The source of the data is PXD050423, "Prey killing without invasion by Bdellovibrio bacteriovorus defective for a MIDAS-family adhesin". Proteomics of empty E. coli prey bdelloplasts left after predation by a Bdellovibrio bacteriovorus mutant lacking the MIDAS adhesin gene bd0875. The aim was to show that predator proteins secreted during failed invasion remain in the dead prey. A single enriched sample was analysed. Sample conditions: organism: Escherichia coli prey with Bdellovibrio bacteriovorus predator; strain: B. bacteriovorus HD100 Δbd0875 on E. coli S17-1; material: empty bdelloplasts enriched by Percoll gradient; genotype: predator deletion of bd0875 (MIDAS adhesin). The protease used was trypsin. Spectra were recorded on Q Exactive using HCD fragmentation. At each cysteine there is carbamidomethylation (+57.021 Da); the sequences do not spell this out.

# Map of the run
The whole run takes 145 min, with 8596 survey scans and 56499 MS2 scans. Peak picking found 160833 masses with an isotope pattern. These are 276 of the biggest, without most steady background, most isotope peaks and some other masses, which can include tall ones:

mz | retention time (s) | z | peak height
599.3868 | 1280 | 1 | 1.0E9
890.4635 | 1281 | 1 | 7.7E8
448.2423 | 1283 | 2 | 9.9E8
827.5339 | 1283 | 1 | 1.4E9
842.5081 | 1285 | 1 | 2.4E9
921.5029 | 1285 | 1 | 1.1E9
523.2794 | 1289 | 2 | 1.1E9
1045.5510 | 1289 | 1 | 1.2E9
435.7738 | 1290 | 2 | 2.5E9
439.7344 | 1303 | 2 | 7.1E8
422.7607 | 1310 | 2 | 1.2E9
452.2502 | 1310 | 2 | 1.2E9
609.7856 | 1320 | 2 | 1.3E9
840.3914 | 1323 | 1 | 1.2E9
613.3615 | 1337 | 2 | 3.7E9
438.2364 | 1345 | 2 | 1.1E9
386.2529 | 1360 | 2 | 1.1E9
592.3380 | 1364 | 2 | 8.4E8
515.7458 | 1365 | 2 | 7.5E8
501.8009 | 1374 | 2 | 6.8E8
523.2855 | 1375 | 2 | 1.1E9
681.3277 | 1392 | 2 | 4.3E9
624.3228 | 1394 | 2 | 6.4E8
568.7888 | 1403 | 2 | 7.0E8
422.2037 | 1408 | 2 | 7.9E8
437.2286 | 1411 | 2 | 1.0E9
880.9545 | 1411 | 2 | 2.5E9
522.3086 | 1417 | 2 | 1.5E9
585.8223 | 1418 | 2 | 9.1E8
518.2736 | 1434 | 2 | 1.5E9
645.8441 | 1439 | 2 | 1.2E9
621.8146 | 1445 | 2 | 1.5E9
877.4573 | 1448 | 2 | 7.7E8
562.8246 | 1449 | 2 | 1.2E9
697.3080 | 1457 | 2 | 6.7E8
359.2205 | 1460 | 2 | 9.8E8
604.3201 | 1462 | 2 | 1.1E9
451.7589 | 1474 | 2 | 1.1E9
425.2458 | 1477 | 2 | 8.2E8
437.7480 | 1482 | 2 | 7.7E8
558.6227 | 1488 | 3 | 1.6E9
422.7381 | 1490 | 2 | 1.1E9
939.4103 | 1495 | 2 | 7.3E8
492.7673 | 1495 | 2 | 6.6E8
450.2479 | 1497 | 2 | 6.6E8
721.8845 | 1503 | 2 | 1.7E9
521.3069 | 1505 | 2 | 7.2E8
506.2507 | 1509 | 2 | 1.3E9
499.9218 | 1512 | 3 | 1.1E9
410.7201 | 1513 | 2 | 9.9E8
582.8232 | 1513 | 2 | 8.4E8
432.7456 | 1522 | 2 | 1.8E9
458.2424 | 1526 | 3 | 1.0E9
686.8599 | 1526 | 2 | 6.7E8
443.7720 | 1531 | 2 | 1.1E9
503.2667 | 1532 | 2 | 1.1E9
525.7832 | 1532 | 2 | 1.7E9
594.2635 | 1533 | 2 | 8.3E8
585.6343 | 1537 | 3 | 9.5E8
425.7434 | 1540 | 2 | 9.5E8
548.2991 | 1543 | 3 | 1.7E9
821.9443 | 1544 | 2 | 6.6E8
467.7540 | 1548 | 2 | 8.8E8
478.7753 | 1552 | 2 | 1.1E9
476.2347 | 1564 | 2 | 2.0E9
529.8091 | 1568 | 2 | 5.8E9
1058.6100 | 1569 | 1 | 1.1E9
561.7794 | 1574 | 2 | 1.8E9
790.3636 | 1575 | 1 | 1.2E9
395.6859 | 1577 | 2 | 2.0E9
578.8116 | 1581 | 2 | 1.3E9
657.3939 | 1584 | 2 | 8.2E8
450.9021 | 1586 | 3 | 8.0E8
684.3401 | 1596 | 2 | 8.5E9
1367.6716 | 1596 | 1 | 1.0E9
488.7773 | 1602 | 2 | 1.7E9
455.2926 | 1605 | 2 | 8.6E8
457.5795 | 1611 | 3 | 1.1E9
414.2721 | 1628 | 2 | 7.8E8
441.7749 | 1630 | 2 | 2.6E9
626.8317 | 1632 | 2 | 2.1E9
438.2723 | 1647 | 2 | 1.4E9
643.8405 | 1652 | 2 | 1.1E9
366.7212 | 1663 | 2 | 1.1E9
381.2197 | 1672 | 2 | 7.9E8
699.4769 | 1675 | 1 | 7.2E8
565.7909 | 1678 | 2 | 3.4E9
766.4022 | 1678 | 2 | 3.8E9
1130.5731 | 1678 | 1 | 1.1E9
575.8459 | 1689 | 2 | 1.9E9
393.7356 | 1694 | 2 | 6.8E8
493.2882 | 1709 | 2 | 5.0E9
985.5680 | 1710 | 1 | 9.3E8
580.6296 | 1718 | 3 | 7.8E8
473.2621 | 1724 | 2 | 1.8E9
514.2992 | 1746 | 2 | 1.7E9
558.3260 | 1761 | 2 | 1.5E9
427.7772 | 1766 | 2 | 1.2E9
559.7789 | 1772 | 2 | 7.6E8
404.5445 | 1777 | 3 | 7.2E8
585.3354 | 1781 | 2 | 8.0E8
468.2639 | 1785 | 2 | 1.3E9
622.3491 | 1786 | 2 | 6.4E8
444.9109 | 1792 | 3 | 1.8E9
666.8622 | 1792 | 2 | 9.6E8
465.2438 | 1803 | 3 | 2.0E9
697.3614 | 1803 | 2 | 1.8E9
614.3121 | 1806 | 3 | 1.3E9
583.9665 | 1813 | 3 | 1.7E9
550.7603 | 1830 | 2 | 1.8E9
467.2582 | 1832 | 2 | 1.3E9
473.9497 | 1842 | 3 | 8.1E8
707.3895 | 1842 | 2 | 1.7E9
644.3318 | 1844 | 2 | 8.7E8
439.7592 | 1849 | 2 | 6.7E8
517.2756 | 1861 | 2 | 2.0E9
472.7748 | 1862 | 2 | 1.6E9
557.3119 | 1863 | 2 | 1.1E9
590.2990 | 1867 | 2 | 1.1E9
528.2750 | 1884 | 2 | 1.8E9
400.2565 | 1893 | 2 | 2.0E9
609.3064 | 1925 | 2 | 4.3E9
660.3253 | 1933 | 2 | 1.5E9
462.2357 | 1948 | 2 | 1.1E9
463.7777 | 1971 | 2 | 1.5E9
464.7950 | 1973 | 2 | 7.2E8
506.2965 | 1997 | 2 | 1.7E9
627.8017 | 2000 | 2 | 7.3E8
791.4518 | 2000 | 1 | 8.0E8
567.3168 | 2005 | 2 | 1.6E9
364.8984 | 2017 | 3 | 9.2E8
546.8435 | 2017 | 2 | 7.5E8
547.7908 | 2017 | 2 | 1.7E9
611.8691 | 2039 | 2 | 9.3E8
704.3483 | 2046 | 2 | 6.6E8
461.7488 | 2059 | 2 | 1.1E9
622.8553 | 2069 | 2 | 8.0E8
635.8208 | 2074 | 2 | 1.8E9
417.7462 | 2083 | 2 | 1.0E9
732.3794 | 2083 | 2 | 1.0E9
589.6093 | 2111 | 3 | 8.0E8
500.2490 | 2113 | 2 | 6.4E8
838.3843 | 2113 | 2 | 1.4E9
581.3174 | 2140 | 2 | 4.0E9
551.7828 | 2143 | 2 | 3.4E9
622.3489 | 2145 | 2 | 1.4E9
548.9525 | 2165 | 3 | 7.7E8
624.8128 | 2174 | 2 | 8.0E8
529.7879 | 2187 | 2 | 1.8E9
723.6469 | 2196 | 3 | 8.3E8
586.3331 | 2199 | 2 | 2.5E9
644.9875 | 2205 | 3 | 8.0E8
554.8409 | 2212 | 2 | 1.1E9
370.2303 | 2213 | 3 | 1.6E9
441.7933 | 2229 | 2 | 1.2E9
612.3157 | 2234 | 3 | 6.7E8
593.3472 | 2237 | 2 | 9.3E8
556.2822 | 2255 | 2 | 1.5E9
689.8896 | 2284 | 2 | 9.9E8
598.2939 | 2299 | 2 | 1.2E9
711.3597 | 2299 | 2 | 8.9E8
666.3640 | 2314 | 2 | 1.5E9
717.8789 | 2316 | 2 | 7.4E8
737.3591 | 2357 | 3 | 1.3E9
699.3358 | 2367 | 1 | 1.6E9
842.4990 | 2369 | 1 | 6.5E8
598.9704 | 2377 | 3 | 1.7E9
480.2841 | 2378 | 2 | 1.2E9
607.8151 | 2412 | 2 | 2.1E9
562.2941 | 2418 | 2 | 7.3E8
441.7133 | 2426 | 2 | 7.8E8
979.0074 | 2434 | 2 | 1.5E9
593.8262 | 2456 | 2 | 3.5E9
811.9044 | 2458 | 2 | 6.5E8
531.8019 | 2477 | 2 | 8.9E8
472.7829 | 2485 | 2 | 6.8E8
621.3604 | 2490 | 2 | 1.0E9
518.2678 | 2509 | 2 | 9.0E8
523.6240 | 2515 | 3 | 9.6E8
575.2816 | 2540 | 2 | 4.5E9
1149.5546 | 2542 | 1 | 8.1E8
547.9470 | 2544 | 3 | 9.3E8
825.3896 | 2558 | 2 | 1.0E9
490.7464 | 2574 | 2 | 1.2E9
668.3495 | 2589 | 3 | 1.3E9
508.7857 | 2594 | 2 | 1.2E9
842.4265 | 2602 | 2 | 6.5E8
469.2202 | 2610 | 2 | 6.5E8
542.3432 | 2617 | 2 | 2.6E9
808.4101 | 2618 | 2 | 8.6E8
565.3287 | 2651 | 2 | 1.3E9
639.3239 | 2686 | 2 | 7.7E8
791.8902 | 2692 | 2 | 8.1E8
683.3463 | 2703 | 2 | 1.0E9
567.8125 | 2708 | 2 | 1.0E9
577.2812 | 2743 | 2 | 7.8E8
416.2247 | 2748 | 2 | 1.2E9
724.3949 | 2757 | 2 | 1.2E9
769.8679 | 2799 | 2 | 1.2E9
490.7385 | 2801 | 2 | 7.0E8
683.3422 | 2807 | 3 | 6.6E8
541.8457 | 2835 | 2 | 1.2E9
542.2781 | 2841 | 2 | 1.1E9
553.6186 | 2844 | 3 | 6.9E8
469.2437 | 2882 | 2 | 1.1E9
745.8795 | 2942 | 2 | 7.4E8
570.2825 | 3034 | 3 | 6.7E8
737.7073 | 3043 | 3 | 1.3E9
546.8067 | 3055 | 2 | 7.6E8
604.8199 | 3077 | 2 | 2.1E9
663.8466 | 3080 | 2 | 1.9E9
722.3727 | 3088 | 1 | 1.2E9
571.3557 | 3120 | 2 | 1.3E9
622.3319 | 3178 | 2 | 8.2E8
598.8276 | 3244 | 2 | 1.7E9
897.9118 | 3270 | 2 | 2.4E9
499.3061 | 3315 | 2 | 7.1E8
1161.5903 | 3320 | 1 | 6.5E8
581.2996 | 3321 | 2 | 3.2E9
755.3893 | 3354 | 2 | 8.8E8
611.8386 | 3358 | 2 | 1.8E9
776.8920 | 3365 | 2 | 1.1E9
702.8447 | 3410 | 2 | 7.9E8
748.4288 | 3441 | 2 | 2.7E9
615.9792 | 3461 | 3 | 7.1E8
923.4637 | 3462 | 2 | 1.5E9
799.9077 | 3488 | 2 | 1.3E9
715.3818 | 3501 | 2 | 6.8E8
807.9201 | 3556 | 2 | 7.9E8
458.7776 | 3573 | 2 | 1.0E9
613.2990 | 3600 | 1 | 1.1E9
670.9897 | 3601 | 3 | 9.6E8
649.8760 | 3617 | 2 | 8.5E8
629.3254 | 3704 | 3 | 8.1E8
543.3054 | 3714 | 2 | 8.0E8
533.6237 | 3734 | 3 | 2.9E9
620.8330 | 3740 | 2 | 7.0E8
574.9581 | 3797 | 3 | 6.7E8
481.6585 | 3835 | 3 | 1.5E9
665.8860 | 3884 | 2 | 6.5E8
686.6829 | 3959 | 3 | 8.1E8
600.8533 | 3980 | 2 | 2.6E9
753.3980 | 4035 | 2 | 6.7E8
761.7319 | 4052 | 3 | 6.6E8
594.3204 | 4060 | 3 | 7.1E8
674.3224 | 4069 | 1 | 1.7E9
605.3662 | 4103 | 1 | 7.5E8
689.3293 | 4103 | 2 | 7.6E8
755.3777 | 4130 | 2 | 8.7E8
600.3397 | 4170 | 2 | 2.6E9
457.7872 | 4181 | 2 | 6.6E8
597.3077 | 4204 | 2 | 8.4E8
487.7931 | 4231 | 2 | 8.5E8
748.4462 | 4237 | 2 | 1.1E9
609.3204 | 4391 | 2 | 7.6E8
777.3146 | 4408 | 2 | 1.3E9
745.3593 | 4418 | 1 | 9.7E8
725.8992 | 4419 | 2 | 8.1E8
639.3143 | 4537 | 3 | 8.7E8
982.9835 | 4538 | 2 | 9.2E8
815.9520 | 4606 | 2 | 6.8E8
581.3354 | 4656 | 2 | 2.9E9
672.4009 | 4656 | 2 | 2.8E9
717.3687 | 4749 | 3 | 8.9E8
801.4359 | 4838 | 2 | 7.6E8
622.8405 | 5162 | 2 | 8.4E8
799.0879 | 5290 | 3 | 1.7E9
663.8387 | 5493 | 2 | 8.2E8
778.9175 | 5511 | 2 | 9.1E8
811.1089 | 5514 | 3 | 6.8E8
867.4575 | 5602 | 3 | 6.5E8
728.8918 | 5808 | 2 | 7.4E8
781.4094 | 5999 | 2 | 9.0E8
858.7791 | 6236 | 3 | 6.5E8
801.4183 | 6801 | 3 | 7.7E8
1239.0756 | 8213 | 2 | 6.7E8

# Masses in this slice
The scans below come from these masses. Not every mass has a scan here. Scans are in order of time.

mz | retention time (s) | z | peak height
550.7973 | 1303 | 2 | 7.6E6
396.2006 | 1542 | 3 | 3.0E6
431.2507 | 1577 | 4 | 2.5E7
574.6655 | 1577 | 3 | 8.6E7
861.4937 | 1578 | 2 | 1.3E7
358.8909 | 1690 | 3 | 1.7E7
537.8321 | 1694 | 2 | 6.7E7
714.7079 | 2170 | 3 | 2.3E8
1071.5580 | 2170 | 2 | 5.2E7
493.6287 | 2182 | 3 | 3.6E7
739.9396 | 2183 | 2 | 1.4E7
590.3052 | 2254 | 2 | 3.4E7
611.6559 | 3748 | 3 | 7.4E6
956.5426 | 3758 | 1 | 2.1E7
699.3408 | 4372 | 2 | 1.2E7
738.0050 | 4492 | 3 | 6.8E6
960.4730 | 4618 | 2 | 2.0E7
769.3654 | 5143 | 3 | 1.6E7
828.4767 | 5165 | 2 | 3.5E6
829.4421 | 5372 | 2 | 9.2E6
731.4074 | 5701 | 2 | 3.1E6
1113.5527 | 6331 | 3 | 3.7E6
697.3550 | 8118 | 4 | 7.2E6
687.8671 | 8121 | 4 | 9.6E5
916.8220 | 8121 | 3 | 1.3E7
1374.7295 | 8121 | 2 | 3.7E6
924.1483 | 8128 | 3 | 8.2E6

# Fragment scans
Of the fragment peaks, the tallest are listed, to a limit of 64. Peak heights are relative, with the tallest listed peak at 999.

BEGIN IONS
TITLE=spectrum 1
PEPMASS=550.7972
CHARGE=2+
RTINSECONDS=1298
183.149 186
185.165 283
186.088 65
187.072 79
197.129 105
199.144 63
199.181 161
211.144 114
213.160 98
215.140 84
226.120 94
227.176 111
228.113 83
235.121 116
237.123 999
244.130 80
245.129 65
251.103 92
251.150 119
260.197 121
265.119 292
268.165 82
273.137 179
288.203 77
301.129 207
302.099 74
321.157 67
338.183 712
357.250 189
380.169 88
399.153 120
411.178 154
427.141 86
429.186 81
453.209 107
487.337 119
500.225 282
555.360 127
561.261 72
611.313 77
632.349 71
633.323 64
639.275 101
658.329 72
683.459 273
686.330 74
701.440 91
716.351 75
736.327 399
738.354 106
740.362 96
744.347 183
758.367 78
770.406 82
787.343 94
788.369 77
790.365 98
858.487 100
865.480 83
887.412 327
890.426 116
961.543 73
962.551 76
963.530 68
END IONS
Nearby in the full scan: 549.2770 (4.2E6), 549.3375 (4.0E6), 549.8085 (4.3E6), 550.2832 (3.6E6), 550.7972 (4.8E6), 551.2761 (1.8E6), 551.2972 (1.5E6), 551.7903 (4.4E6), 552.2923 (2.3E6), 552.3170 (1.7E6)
Best match: HYQAPFPLK [secure, 99%]
Fragment assignments: y2 = 260.197, y3 = 357.250, y8 = 963.530, b2 = 301.129, b3 = 429.186, b4 = 500.225, b6 = 744.347, b3-18 = 411.178, a2 = 273.137, a6 = 716.351

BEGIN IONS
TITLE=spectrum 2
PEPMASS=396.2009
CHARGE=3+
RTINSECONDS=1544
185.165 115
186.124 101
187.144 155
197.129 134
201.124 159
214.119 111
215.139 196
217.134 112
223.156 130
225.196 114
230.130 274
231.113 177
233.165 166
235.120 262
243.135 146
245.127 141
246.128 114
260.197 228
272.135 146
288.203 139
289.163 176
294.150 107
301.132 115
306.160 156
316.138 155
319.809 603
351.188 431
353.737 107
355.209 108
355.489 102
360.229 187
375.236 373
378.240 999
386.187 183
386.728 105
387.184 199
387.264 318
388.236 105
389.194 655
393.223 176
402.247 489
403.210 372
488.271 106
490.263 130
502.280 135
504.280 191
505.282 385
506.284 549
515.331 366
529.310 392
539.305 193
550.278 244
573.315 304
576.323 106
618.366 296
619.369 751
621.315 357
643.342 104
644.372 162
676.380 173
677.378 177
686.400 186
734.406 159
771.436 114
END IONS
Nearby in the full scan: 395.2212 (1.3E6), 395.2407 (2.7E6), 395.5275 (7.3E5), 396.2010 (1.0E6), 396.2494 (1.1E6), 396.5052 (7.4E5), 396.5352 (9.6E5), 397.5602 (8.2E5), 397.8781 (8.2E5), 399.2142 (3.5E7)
Best match: M[+15.9949]APHIAFPMR [probable, 90%]
Fragment assignments: y2 = 306.160, y3 = 403.210, y4 = 550.278, y5 = 621.315, y6 = 734.406, b3 = 316.138, y3-17 = 386.187, b4-64 = 389.194, b5-64 = 502.280, b6-64 = 573.315

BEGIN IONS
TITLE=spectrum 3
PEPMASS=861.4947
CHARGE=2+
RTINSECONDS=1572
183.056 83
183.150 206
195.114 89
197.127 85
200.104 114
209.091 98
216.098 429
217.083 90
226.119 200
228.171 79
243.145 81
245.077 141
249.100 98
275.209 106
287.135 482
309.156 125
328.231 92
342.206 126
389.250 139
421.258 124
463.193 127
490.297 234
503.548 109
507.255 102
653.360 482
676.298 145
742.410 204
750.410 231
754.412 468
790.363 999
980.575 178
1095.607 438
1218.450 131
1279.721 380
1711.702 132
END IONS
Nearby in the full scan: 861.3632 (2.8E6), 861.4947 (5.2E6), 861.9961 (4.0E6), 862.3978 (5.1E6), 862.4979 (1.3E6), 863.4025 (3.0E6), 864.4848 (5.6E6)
Best match: KVSQALDILTYTNKK [secure, 99%]
Fragment assignments: y2 = 275.209, y3 = 389.250, y4 = 490.297, y5 = 653.360, y6 = 754.412, y8 = 980.575, y9 = 1095.607, y11 = 1279.721, b2 = 228.171, b7 = 742.410, SQA internal = 287.135, YTNK internal = 507.255

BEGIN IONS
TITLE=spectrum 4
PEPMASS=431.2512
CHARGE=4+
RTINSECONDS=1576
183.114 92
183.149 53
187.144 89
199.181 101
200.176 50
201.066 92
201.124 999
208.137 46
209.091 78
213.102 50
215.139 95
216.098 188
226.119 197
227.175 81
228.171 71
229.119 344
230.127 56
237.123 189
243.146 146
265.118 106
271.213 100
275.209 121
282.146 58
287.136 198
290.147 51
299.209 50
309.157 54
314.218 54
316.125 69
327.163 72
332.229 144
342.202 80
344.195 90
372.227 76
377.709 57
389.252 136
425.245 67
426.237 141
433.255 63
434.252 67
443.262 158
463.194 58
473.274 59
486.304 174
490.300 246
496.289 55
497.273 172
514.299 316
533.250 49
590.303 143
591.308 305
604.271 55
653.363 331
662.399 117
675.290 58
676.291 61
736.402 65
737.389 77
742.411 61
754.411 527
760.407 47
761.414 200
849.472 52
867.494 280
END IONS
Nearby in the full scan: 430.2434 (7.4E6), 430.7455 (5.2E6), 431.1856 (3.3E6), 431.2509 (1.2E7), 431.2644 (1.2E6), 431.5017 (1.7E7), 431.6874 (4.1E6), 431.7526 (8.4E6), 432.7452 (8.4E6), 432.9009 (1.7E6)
Same neutral mass as scan 3, in a different charge state and at about the same time. Recurring here: that scan's b2, b7, y2, y3, y4, y5 and y6.
Best match: KVSQALDILTYTNKK [secure, 99%]
Fragment assignments: y2 = 275.209, y3 = 389.252, y4 = 490.300, y5 = 653.363, y6 = 754.411, y6(2+) = 377.709, y7 = 867.494, y7(2+) = 434.252, b2 = 228.171, b4 = 443.262, b5 = 514.299, b7 = 742.411, y3-17 = 372.227, y4-17 = 473.274, y6-18 = 736.402, y6-17 = 737.389, b4-17 = 426.237, b5-18 = 496.289, b5-17 = 497.273, a2 = 200.176, a5 = 486.304, SQA internal = 287.136, LDI internal = 342.202, TNK internal = 344.195

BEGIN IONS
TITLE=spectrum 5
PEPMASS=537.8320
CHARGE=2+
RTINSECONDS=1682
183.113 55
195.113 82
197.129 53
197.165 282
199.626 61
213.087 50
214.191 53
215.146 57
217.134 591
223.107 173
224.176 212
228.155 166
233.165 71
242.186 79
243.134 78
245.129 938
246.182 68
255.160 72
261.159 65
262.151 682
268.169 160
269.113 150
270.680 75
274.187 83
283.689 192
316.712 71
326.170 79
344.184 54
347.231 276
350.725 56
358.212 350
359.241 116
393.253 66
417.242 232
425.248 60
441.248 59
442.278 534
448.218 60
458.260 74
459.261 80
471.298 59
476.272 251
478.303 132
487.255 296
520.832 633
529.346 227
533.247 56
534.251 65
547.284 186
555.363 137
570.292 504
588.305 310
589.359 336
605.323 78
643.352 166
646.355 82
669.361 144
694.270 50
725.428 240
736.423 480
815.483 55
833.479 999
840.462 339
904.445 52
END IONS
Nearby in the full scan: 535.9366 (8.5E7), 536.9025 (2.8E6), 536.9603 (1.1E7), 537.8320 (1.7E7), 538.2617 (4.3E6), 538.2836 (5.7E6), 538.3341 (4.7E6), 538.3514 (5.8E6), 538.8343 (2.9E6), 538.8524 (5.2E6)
Best match: KIPFIETVK [secure, 99%]
Fragment assignments: y2 = 246.182, y3 = 347.231, y4 = 476.272, y5 = 589.359, y6 = 736.423, y7 = 833.479, y7(2+) = 417.242, b2 = 242.186, y4-18 = 458.260, b2-18 = 224.176, a2 = 214.191, IET-18 internal = 326.170, IET internal = 344.184, IPF internal = 358.212, IPFI internal = 471.298, PFIE internal = 487.255, PFIET internal = 588.305

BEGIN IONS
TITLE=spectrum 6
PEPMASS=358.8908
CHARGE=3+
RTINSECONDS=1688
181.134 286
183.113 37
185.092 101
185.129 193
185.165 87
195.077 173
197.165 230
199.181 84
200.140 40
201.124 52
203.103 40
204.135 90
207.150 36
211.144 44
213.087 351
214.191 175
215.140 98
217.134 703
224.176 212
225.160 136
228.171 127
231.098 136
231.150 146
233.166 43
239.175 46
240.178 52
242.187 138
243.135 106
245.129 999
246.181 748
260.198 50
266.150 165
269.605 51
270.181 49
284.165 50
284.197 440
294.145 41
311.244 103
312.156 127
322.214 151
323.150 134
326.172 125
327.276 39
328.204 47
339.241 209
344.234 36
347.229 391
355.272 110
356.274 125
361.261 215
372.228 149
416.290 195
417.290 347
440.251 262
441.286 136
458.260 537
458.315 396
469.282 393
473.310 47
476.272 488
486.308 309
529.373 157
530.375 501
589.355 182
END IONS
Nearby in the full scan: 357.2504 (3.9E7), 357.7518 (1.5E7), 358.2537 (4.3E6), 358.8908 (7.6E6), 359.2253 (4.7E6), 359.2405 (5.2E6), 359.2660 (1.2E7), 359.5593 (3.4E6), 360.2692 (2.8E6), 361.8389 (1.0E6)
Same neutral mass as scan 5, in a different charge state and at about the same time. Shared peaks include scan 5's b2, y2, y3, y4 and y5.
Best match: KIPFIETVK [secure, 99%]
Fragment assignments: y2 = 246.181, y3 = 347.229, y4 = 476.272, y5 = 589.355, b2 = 242.187, b3 = 339.241, b4 = 486.308, y2-18 = 228.171, y4-18 = 458.260, b2-18 = 224.176, b2-17 = 225.160, b3-17 = 322.214, b4-17 = 469.282, a2 = 214.191, a3 = 311.244, a4 = 458.315

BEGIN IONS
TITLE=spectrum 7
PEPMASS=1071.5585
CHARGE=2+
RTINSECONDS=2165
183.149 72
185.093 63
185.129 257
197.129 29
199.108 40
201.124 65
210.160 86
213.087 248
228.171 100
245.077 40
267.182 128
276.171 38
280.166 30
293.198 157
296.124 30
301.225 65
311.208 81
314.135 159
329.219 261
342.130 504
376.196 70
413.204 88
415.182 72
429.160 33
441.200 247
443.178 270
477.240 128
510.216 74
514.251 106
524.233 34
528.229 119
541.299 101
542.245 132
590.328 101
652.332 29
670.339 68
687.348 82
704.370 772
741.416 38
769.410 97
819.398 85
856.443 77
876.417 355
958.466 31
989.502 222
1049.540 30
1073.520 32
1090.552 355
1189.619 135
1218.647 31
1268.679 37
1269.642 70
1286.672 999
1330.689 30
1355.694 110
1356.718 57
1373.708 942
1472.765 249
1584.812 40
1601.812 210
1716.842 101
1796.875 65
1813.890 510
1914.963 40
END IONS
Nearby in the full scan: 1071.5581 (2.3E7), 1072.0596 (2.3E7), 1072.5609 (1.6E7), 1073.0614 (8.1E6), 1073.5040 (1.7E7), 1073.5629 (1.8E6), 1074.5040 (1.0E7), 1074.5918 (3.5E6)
Best match: KVTPDEVSPVTLGDNLTSNR [secure, 99%]
Fragment assignments: y3 = 376.196, y4 = 477.240, y5 = 590.328, y6 = 704.370, y7 = 819.398, y8 = 876.417, y9 = 989.502, y10 = 1090.552, y11 = 1189.619, y12 = 1286.672, y13 = 1373.708, y13(2+) = 687.348, y14 = 1472.765, y15 = 1601.812, y16 = 1716.842, y17 = 1813.890, y18 = 1914.963, b2 = 228.171, b3 = 329.219, b5 = 541.299, b6 = 670.339, b7 = 769.410, b8 = 856.443, y10-17 = 1073.520, y12-17 = 1269.642, y13-18 = 1355.694, y17-17 = 1796.875, b2-18 = 210.160, b3-18 = 311.208, b6-18 = 652.332, a3 = 301.225, a7 = 741.416, SP internal = 185.093, PV internal = 197.129, TP internal = 199.108, VT internal = 201.124, PD internal = 213.087, DE internal = 245.077, TPD-18 internal = 296.124, TPD internal = 314.135, PDE internal = 342.130, VTPD internal = 413.204, PDEV internal = 441.200, TPDE internal = 443.178, PDEVS internal = 528.229

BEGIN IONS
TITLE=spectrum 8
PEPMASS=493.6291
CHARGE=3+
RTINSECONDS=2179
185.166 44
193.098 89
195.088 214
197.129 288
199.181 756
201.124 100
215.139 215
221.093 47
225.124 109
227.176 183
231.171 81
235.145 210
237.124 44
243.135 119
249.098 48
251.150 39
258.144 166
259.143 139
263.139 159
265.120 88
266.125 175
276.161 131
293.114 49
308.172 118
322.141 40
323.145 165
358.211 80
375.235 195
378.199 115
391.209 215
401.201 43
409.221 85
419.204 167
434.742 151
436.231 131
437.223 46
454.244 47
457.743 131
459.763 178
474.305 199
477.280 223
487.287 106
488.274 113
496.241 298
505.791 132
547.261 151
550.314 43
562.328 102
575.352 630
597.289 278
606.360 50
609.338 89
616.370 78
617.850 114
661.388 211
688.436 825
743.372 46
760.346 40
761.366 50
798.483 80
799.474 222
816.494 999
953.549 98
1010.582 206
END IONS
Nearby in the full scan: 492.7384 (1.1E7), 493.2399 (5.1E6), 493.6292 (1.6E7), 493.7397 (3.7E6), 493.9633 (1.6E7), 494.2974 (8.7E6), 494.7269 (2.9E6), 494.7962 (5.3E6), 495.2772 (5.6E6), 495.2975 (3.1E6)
Best match: LLELGHQITVVTR [secure, 99%]
Fragment assignments: y3 = 375.235, y4 = 474.305, y5 = 575.352, y6 = 688.436, y7 = 816.494, y8 = 953.549, y8(2+) = 477.280, y9 = 1010.582, y9(2+) = 505.791, y10(2+) = 562.328, b2 = 227.176, y2-17 = 259.143, y3-17 = 358.211, y7-18 = 798.483, y7-17 = 799.474, y11-18(2+) = 617.850, a2 = 199.181, GH internal = 195.088, IT-18 internal = 197.129, TV internal = 201.124, IT internal = 215.139, LE-18 internal = 225.124, LE internal = 243.135, HQ internal = 266.125, LGH internal = 308.172, GHQ internal = 323.145, LGHQ internal = 436.231

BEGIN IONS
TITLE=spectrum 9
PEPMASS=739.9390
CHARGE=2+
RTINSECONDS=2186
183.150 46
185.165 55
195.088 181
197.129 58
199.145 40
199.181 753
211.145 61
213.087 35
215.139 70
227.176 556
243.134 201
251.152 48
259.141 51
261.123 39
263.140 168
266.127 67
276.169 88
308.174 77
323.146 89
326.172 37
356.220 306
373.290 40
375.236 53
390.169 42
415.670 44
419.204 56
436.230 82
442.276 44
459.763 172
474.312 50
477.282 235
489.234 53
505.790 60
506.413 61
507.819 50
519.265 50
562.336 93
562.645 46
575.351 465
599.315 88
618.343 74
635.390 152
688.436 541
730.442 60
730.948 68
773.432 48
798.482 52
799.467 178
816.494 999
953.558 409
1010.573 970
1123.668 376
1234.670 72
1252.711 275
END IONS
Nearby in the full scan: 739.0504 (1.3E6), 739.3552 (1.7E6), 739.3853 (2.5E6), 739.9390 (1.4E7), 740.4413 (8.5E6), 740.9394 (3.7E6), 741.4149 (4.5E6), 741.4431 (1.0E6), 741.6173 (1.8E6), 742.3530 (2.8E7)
Same neutral mass as scan 8, in a different charge state and at about the same time. Recurring here: scan 8's y5, y6, y7, y8, y8(2+), y9, y9(2+) and y10(2+).
Best match: LLELGHQITVVTR [secure, 99%]
Fragment assignments: y2 = 276.169, y3 = 375.236, y4 = 474.312, y5 = 575.351, y6 = 688.436, y7 = 816.494, y8 = 953.558, y8(2+) = 477.282, y9 = 1010.573, y9(2+) = 505.790, y10 = 1123.668, y10(2+) = 562.336, y11 = 1252.711, b2 = 227.176, b3 = 356.220, y2-17 = 259.141, y7-18 = 798.482, y7-17 = 799.467, y11-17(2+) = 618.343, b7-18 = 773.432, a2 = 199.181, GH internal = 195.088, IT-18 internal = 197.129, VV internal = 199.145, IT internal = 215.139, LE internal = 243.134, HQ internal = 266.127, LGH internal = 308.174, GHQ internal = 323.146, LGHQ internal = 436.230

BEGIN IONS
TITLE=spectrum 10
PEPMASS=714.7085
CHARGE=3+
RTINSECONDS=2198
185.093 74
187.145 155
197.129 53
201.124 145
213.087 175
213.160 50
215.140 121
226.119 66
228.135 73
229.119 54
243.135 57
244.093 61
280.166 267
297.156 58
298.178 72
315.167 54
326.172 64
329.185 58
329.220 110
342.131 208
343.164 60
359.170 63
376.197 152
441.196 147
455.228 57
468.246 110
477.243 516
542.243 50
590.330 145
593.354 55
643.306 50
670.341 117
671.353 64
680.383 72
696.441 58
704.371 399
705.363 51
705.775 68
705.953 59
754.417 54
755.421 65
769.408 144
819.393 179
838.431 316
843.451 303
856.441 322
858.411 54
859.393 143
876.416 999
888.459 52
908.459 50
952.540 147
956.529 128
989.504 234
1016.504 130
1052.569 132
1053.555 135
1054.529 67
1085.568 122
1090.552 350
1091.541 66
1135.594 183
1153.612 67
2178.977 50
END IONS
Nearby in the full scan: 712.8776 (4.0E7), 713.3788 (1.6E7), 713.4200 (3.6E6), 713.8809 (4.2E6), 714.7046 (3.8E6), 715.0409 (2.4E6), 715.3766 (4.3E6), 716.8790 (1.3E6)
The same neutral mass as scan 7, in a different charge state. Recurring here: scan 7's y3, y4, y5, y6, y7, y8, y9 and y10.
Best match: KVTPDEVSPVTLGDNLTSNR [secure, 99%]
Fragment assignments: y3 = 376.197, y4 = 477.243, y5 = 590.330, y6 = 704.371, y7 = 819.393, y8 = 876.416, y9 = 989.504, y10 = 1090.552, b3 = 329.220, b6 = 670.341, b7 = 769.408, b8 = 856.441, b10 = 1052.569, b11 = 1153.612, y3-17 = 359.170, y8-18 = 858.411, y8-17 = 859.393, b8-18 = 838.431, b9-18(2+) = 468.246, b11-18 = 1135.594, SP internal = 185.093, TL-28 internal = 187.145, PV internal = 197.129, VT internal = 201.124, PD internal = 213.087, TL internal = 215.140, NL internal = 228.135, EV internal = 229.119, VTP-18 internal = 280.166, VTP internal = 298.178, NLT internal = 329.185, PDE internal = 342.131, DNL internal = 343.164, PDEV internal = 441.196

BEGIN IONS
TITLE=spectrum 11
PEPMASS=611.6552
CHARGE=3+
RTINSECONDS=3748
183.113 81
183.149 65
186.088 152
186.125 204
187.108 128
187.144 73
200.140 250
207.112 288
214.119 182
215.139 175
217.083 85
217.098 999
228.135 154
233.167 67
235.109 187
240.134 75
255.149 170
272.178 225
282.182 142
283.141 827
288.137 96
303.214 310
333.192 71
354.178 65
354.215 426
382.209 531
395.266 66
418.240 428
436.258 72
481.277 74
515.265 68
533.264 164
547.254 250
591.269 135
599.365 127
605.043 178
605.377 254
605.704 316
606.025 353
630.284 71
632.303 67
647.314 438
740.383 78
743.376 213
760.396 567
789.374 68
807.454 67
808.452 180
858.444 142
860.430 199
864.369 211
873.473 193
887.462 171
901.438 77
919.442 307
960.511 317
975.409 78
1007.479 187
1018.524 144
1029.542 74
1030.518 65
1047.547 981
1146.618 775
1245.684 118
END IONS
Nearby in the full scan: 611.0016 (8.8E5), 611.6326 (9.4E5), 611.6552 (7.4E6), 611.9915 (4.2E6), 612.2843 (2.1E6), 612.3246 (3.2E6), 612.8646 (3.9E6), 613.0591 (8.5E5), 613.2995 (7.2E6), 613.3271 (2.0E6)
Best match: FSAPANVVSSILNDDRK [secure, 99%]
Fragment assignments: y2 = 303.214, y3 = 418.240, y4 = 533.264, y5 = 647.314, y6 = 760.396, y7 = 873.473, y8 = 960.511, y9 = 1047.547, y10 = 1146.618, y11 = 1245.684, b2 = 235.109, y4-18 = 515.265, y5-17 = 630.284, y6-17 = 743.376, y9-18 = 1029.542, y9-17 = 1030.518, b2-18 = 217.098, b3-18 = 288.137, a2 = 207.112, AN internal = 186.088, NV-28 internal = 186.125, VS internal = 187.108, LN-28 internal = 200.140, NV internal = 214.119, LN internal = 228.135, APA internal = 240.134, PAN internal = 283.141, APAN internal = 354.178, PANV internal = 382.209, PANVV internal = 481.277

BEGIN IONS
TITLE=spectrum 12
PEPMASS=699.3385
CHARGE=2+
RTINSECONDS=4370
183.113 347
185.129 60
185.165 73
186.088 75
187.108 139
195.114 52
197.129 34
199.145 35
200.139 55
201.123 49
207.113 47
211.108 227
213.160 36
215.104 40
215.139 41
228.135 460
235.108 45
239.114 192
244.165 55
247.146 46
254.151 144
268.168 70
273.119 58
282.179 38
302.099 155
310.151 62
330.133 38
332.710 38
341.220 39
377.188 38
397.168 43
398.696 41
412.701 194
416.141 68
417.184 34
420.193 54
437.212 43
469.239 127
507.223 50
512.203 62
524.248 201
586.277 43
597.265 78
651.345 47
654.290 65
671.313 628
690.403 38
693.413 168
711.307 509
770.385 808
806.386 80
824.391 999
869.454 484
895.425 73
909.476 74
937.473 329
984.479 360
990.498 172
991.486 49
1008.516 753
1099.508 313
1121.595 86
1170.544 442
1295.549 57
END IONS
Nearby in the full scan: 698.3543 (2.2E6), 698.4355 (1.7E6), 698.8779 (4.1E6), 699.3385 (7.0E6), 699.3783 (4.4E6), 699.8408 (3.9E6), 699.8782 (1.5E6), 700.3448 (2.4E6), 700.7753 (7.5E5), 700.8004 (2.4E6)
Best match: LNADDVVFSFDR [secure, 99%]
Fragment assignments: y3 = 437.212, y4 = 524.248, y5 = 671.313, y6 = 770.385, y7 = 869.454, y8 = 984.479, y9 = 1099.508, y10 = 1170.544, b2 = 228.135, y2-17 = 273.119, y3-17 = 420.193, y4-17 = 507.223, y5-17 = 654.290, b2-17 = 211.108, b4-17 = 397.168, b5-17 = 512.203, a2 = 200.139, NA internal = 186.088, DV-28 internal = 187.108, VV internal = 199.145, FS-28 internal = 207.113, DV internal = 215.104, FS internal = 235.108, VF internal = 247.146, ADD internal = 302.099, DDV internal = 330.133, NADD internal = 416.141

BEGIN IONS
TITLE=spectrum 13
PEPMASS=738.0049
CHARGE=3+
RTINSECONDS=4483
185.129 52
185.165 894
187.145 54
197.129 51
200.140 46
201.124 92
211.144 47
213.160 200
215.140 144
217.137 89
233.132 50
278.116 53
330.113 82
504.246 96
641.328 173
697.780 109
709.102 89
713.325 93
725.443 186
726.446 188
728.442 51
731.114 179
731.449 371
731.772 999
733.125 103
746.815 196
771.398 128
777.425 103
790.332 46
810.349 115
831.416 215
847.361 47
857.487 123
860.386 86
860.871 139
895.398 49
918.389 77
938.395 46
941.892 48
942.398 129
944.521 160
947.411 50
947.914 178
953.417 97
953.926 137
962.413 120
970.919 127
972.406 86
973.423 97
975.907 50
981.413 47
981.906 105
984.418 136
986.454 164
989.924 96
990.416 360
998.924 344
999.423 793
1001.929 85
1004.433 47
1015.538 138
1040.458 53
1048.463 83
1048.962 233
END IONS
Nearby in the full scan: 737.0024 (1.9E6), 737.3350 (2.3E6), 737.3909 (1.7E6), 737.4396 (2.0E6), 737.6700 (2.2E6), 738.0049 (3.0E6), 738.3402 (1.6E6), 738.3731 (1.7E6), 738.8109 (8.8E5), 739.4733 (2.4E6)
Best match: no confident match

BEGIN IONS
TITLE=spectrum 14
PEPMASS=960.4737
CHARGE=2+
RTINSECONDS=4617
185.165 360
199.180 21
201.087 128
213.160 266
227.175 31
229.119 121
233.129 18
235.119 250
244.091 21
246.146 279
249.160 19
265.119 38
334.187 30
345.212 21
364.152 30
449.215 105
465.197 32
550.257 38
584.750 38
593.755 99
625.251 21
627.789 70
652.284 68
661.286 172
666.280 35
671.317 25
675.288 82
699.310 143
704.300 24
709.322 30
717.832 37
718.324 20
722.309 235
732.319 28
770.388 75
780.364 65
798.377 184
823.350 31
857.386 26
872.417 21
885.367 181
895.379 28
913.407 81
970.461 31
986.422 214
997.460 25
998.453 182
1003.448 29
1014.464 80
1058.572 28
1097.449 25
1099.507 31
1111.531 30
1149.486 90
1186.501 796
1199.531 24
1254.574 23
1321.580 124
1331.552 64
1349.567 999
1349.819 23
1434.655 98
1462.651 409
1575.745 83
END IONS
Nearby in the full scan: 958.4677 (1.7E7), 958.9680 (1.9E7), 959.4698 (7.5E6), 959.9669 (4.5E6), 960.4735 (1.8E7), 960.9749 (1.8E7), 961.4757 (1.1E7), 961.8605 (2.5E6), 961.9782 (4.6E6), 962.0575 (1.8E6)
Best match: AEYTPHVDTGDYIIVLN [secure, 99%]
Fragment assignments: y2 = 246.146, y3 = 345.212, b2 = 201.087, b3 = 364.152, b4 = 465.197, b6 = 699.310, b7 = 798.377, b8 = 913.407, b11 = 1186.501, b11(2+) = 593.755, b12 = 1349.567, b12(2+) = 675.288, b13 = 1462.651, b14 = 1575.745, y2-17 = 229.119, y14-17(2+) = 770.388, b7-18 = 780.364, b11-18(2+) = 584.750, b12-18 = 1331.552, b12-18(2+) = 666.280, a6 = 671.317, a12 = 1321.580, a13 = 1434.655, IV-28 internal = 185.165, II-28 internal = 199.180, IV internal = 213.160, II internal = 227.175, PH internal = 235.119, YT internal = 265.119, PHV internal = 334.187, PHVD internal = 449.215

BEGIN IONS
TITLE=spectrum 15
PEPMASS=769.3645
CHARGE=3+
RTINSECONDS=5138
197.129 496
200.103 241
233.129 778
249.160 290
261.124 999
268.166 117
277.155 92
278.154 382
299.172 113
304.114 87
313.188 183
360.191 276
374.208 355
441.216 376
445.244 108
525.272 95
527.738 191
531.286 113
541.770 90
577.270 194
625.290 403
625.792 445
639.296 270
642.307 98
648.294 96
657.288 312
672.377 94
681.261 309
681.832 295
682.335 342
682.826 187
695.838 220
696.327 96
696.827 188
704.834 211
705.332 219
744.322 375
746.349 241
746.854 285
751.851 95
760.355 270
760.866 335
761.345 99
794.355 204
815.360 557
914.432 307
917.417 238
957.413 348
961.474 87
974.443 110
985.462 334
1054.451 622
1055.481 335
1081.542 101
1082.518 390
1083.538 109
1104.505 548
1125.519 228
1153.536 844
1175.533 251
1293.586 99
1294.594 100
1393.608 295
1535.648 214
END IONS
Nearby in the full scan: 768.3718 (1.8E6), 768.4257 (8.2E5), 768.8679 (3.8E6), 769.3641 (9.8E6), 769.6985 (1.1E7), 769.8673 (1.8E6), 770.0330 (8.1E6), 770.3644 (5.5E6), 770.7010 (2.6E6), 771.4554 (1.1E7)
Best match: VPYIAQVMNDAPAVASTDYMK + a sodium ion in place of a proton (+21.982 Da) (site open) [probable, 90%]
Fragment assignments: y2 = 278.154, y3 = 441.216, y5 = 657.288, y6 = 744.322, y7 = 815.360, y8 = 914.432, y9 = 985.462, y10 = 1082.518, y10(2+) = 541.770, y14 = 1535.648, y17(2+) = 917.417, y19(2+) = 1055.481, b2 = 197.129, b3 = 360.191, b6 = 672.377, b10 = 1153.536, y2-17 = 261.124, PAV internal = 268.166, AQV internal = 299.172, STD internal = 304.114, IAQ internal = 313.188, PYI internal = 374.208, PYIA internal = 445.244

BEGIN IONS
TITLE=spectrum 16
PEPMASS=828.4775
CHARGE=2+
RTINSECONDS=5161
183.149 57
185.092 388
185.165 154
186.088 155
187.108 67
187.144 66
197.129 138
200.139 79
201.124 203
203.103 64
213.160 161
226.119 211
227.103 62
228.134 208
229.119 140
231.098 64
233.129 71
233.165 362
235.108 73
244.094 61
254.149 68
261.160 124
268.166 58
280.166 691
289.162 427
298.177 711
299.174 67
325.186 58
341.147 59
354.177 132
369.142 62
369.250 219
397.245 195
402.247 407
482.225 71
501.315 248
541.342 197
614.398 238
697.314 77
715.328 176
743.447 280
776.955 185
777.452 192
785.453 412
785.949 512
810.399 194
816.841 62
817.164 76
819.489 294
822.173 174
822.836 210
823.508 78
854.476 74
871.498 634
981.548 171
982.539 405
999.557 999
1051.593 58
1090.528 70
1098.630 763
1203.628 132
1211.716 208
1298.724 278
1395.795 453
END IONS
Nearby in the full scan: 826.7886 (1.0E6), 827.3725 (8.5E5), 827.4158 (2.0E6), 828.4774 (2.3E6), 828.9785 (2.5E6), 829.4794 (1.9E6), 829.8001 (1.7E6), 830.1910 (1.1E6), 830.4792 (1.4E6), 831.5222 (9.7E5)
Best match: FLPSLVQQELVIGGR [secure, 99%]
Fragment assignments: y3 = 289.162, y4 = 402.247, y5 = 501.315, y6 = 614.398, y7 = 743.447, y8 = 871.498, y9 = 999.557, y10 = 1098.630, y11 = 1211.716, y13 = 1395.795, b2 = 261.160, b7 = 785.453, y8-17 = 854.476, y9-18 = 981.548, y9-17 = 982.539, a2 = 233.165, PS internal = 185.092, LV-28 internal = 185.165, VQ-28 internal = 200.139, SL internal = 201.124, LV internal = 213.160, VQ internal = 228.134, LPS-18 internal = 280.166, LPS internal = 298.177, PSLV internal = 397.245

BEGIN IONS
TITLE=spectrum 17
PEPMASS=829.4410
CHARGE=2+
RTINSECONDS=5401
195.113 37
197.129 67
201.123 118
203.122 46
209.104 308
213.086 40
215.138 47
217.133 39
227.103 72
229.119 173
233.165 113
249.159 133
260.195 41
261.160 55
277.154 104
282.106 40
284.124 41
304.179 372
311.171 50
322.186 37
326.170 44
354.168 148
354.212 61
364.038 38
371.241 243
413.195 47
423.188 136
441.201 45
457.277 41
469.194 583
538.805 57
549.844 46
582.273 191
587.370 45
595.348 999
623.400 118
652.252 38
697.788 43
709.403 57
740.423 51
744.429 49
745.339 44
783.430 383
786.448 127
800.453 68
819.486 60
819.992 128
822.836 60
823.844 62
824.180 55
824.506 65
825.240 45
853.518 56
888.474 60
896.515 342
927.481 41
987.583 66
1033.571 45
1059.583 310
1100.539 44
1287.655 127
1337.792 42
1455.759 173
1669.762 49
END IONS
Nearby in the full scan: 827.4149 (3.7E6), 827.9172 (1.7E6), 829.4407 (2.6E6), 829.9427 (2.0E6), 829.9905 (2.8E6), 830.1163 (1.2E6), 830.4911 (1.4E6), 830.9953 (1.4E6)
Best match: [-17.0265]-QELDLYICLRPVR [secure, 99%]
Fragment assignments: y3 = 371.241, y6 = 800.453, y7(2+) = 457.277, y8(2+) = 538.805, y9(2+) = 595.348, y11(2+) = 709.403, b3 = 354.168, b4 = 469.194, b5 = 582.273, b6 = 745.339, b10 = 1287.655, y3-17 = 354.212, y5-17 = 623.400, y6-17 = 783.430, y7-17 = 896.515, y8-17 = 1059.583, a2 = 213.086, a3 = 326.170, a4 = 441.201, PV internal = 197.129, LD-28 internal = 201.123, LD internal = 229.119, LY-28 internal = 249.159, LY internal = 277.154

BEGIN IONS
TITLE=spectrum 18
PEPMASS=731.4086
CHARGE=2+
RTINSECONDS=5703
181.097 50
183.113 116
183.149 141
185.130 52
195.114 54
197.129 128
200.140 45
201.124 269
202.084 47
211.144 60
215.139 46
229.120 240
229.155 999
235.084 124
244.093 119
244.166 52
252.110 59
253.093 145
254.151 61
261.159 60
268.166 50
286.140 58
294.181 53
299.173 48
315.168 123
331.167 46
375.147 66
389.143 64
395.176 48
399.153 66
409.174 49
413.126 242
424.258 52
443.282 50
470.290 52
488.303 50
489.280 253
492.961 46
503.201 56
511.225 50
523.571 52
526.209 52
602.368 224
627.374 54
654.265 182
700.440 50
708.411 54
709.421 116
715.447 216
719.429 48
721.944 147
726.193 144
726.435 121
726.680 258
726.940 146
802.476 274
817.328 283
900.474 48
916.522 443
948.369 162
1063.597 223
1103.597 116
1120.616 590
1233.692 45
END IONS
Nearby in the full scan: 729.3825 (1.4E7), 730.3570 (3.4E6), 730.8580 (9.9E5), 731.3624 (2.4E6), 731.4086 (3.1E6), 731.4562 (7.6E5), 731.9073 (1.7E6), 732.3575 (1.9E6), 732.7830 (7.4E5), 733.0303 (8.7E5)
Best match: LDIGFNSLISNIR [secure, 99%]
Fragment assignments: y4 = 489.280, y5 = 602.368, y6 = 715.447, y7 = 802.476, y8 = 916.522, y9 = 1063.597, y10 = 1120.616, y11 = 1233.692, b2 = 229.120, y10-17 = 1103.597, a2 = 201.124, DIG internal = 286.140, NSL internal = 315.168

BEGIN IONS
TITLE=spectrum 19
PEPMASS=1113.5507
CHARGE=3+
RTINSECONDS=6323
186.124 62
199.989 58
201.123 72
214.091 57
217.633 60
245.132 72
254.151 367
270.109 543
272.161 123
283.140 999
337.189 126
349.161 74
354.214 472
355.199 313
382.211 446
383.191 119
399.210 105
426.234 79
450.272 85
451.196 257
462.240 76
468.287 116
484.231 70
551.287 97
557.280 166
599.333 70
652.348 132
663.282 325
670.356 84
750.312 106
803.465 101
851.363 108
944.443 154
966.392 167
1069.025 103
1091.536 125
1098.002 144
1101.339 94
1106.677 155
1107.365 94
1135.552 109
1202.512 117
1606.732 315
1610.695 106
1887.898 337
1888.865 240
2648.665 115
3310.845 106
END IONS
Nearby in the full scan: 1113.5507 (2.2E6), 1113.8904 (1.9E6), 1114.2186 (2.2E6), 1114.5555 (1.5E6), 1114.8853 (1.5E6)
Best match: GTLMATLPANVPGDIPAIGFISHVDTSPDCSGK [probable, 90%]
Fragment assignments: y4 = 451.196, y6 = 663.282, y7 = 750.312, y8 = 851.363, y9 = 966.392, y11 = 1202.512, y15 = 1606.732, y18 = 1887.898, y18(2+) = 944.443, y22(2+) = 1135.552, b3 = 272.161, y2-18 = 186.124, b3-18 = 254.151, b6-18 = 557.280, b7-18 = 670.356, PGD internal = 270.109, PAN internal = 283.140, PANV internal = 382.211, PGDI internal = 383.191, PGDIPA internal = 551.287

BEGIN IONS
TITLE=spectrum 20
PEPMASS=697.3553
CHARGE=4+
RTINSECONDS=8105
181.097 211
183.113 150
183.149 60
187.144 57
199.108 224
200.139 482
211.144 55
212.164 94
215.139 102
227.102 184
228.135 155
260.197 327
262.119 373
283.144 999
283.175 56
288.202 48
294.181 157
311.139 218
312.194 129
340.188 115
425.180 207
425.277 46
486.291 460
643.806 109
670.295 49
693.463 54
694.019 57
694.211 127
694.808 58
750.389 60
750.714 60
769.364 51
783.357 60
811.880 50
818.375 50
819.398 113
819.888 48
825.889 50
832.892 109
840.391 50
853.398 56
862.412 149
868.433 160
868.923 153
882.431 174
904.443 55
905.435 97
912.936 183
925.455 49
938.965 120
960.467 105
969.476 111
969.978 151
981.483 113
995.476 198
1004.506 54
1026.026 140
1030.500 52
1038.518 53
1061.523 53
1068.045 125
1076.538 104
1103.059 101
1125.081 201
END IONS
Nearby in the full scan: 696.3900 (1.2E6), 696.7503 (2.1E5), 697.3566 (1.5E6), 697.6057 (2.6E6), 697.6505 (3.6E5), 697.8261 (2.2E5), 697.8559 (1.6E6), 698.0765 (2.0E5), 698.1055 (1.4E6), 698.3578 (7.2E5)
Best match: YFNLPTILTTSFETGPNGPLVPELK with a calcium ion in place of two protons (+37.947 Da); the site is not settled [uncertain, 40%]
Fragment assignments: y2 = 260.197, y4 = 486.291, y15(2+) = 811.880, y16(2+) = 862.412, y17(2+) = 912.936, y18(2+) = 969.476, y19(2+) = 1026.026, y20(2+) = 1076.538, y21(2+) = 1125.081, b2 = 311.139, b3 = 425.180, y16-18(2+) = 853.398, y18-18(2+) = 960.467, y20-17(2+) = 1068.045, a2 = 283.144, LPT-18 internal = 294.181, LPT internal = 312.194, PEL internal = 340.188, LPTI internal = 425.277, y18(2+) M+1 = 969.978

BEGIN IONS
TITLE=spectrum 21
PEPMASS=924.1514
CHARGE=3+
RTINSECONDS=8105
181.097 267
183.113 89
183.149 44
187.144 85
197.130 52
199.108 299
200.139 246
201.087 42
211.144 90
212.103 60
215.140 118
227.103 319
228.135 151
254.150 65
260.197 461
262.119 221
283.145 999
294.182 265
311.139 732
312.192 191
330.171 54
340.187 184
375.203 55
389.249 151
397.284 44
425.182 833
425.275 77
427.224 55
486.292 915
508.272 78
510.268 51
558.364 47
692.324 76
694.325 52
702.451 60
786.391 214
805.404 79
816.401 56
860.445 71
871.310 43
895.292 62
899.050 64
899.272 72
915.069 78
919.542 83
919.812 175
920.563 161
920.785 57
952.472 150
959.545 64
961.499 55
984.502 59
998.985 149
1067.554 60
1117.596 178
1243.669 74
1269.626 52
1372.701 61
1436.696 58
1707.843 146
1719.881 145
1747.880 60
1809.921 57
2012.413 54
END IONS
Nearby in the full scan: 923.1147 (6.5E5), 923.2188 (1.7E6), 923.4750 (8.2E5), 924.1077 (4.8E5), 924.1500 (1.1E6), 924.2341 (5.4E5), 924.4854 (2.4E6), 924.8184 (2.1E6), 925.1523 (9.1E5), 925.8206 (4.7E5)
Best match: YFNLPTILTTSFETGPNGPLVPELK and a sodium ion in place of a proton (+21.982 Da), position not fixed by the fragments [uncertain, 40%]
Fragment assignments: y2 = 260.197, y4 = 486.292, y13 = 1372.701, y18(2+) = 961.499, b2 = 311.139, b3 = 425.182, y7-18(2+) = 389.249, a2 = 283.145, PT-18 internal = 181.097, LP-28 internal = 183.149, TI-28 internal = 187.144, VP internal = 197.130, PT internal = 199.108, NL-28 internal = 200.139, LP internal = 211.144, PN internal = 212.103, TI internal = 215.140, PE internal = 227.103, NL internal = 228.135, FN internal = 262.119, LPT-18 internal = 294.182, LPT internal = 312.192, PEL internal = 340.187, FNL internal = 375.203, LPTI internal = 425.275

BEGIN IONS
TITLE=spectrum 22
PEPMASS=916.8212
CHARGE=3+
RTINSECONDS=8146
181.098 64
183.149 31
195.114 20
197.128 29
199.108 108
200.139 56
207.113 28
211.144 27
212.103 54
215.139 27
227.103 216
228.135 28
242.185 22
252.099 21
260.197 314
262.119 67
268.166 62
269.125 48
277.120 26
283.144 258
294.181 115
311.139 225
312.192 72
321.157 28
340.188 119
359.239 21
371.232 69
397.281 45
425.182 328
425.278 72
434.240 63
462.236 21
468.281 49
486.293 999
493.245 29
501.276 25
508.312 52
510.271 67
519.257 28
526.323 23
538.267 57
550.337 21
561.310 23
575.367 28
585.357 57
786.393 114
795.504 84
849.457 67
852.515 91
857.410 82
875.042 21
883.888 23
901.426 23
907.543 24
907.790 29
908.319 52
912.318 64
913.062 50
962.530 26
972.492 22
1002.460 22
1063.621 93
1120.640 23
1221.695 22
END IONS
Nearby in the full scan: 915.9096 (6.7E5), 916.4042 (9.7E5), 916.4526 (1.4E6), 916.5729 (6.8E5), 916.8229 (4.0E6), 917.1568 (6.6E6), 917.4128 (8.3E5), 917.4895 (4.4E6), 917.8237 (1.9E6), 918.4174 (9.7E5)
Best match: YFNLPTILTTSFETGPNGPLVPELK [secure, 99%]
Fragment assignments: y2 = 260.197, y4 = 486.293, y5 = 585.357, y7 = 795.504, y8 = 852.515, y10 = 1063.621, y11 = 1120.640, y12 = 1221.695, b2 = 311.139, b3 = 425.182, b4 = 538.267, b7 = 849.457, b8 = 962.530, y2-18 = 242.185, y3-18 = 371.232, y4-18 = 468.281, a2 = 283.144, a4 = 510.271, PT-18 internal = 181.098, LP-28 internal = 183.149, VP internal = 197.128, PT internal = 199.108, NL-28 internal = 200.139, LP internal = 211.144, PN internal = 212.103, TI internal = 215.139, PE internal = 227.103, NL internal = 228.135, FN internal = 262.119, GPL internal = 268.166, GPN internal = 269.125, FE internal = 277.120, LPT-18 internal = 294.181, LPT internal = 312.192, PEL internal = 340.188, LPTI internal = 425.278, PTILT internal = 526.323

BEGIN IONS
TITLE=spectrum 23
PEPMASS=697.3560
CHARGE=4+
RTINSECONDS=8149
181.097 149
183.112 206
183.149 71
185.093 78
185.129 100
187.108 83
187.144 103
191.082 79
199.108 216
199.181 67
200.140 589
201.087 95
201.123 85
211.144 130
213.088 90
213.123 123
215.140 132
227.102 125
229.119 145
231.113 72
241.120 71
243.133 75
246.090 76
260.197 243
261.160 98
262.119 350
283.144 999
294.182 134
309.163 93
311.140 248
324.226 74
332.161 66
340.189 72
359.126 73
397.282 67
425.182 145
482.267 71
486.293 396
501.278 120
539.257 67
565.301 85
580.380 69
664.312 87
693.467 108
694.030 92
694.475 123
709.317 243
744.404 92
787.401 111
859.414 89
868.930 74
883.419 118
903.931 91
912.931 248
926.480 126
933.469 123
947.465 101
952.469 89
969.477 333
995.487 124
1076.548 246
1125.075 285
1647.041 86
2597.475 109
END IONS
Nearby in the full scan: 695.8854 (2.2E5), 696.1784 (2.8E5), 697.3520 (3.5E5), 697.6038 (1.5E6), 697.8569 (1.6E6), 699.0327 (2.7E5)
Best match: YFNLPTILTTSFETGPNGPLVPELK and a calcium ion in place of two protons (+37.947 Da), position not fixed by the fragments [uncertain, 40%]
Fragment assignments: y2 = 260.197, y4 = 486.293, y17(2+) = 912.931, y18(2+) = 969.477, y20(2+) = 1076.548, y21(2+) = 1125.075, b2 = 311.140, b3 = 425.182, y17-18(2+) = 903.931, a2 = 283.144, PEL internal = 340.189

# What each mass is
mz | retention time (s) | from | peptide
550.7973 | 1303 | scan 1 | HYQAPFPLK
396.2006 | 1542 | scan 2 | M[+15.9949]APHIAFPMR
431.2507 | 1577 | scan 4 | KVSQALDILTYTNKK
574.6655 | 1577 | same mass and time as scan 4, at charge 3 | KVSQALDILTYTNKK
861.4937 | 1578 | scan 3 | KVSQALDILTYTNKK
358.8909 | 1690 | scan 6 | KIPFIETVK
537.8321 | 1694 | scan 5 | KIPFIETVK
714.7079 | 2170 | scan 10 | KVTPDEVSPVTLGDNLTSNR
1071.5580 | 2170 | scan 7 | KVTPDEVSPVTLGDNLTSNR
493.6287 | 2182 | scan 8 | LLELGHQITVVTR
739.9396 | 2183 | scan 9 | LLELGHQITVVTR
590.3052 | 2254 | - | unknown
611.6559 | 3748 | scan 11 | FSAPANVVSSILNDDRK
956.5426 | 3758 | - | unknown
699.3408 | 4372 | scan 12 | LNADDVVFSFDR
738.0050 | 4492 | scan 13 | unknown
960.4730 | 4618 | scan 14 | AEYTPHVDTGDYIIVLN
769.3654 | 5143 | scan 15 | VPYIAQVMNDAPAVASTDYMK with a sodium ion in place of a proton (+21.982 Da) (unlocalised)
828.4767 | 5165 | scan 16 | FLPSLVQQELVIGGR
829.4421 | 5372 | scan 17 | [-17.0265]-QELDLYICLRPVR
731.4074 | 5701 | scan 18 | LDIGFNSLISNIR
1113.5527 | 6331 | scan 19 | GTLMATLPANVPGDIPAIGFISHVDTSPDCSGK
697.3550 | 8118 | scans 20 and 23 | YFNLPTILTTSFETGPNGPLVPELK and a calcium ion in place of two protons (+37.947 Da), position not fixed by the fragments (only a guess)
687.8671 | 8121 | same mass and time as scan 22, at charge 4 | YFNLPTILTTSFETGPNGPLVPELK
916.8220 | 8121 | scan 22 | YFNLPTILTTSFETGPNGPLVPELK
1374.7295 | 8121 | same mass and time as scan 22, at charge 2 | YFNLPTILTTSFETGPNGPLVPELK
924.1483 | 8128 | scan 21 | YFNLPTILTTSFETGPNGPLVPELK + a sodium ion in place of a proton (+21.982 Da) (site open) (only a guess)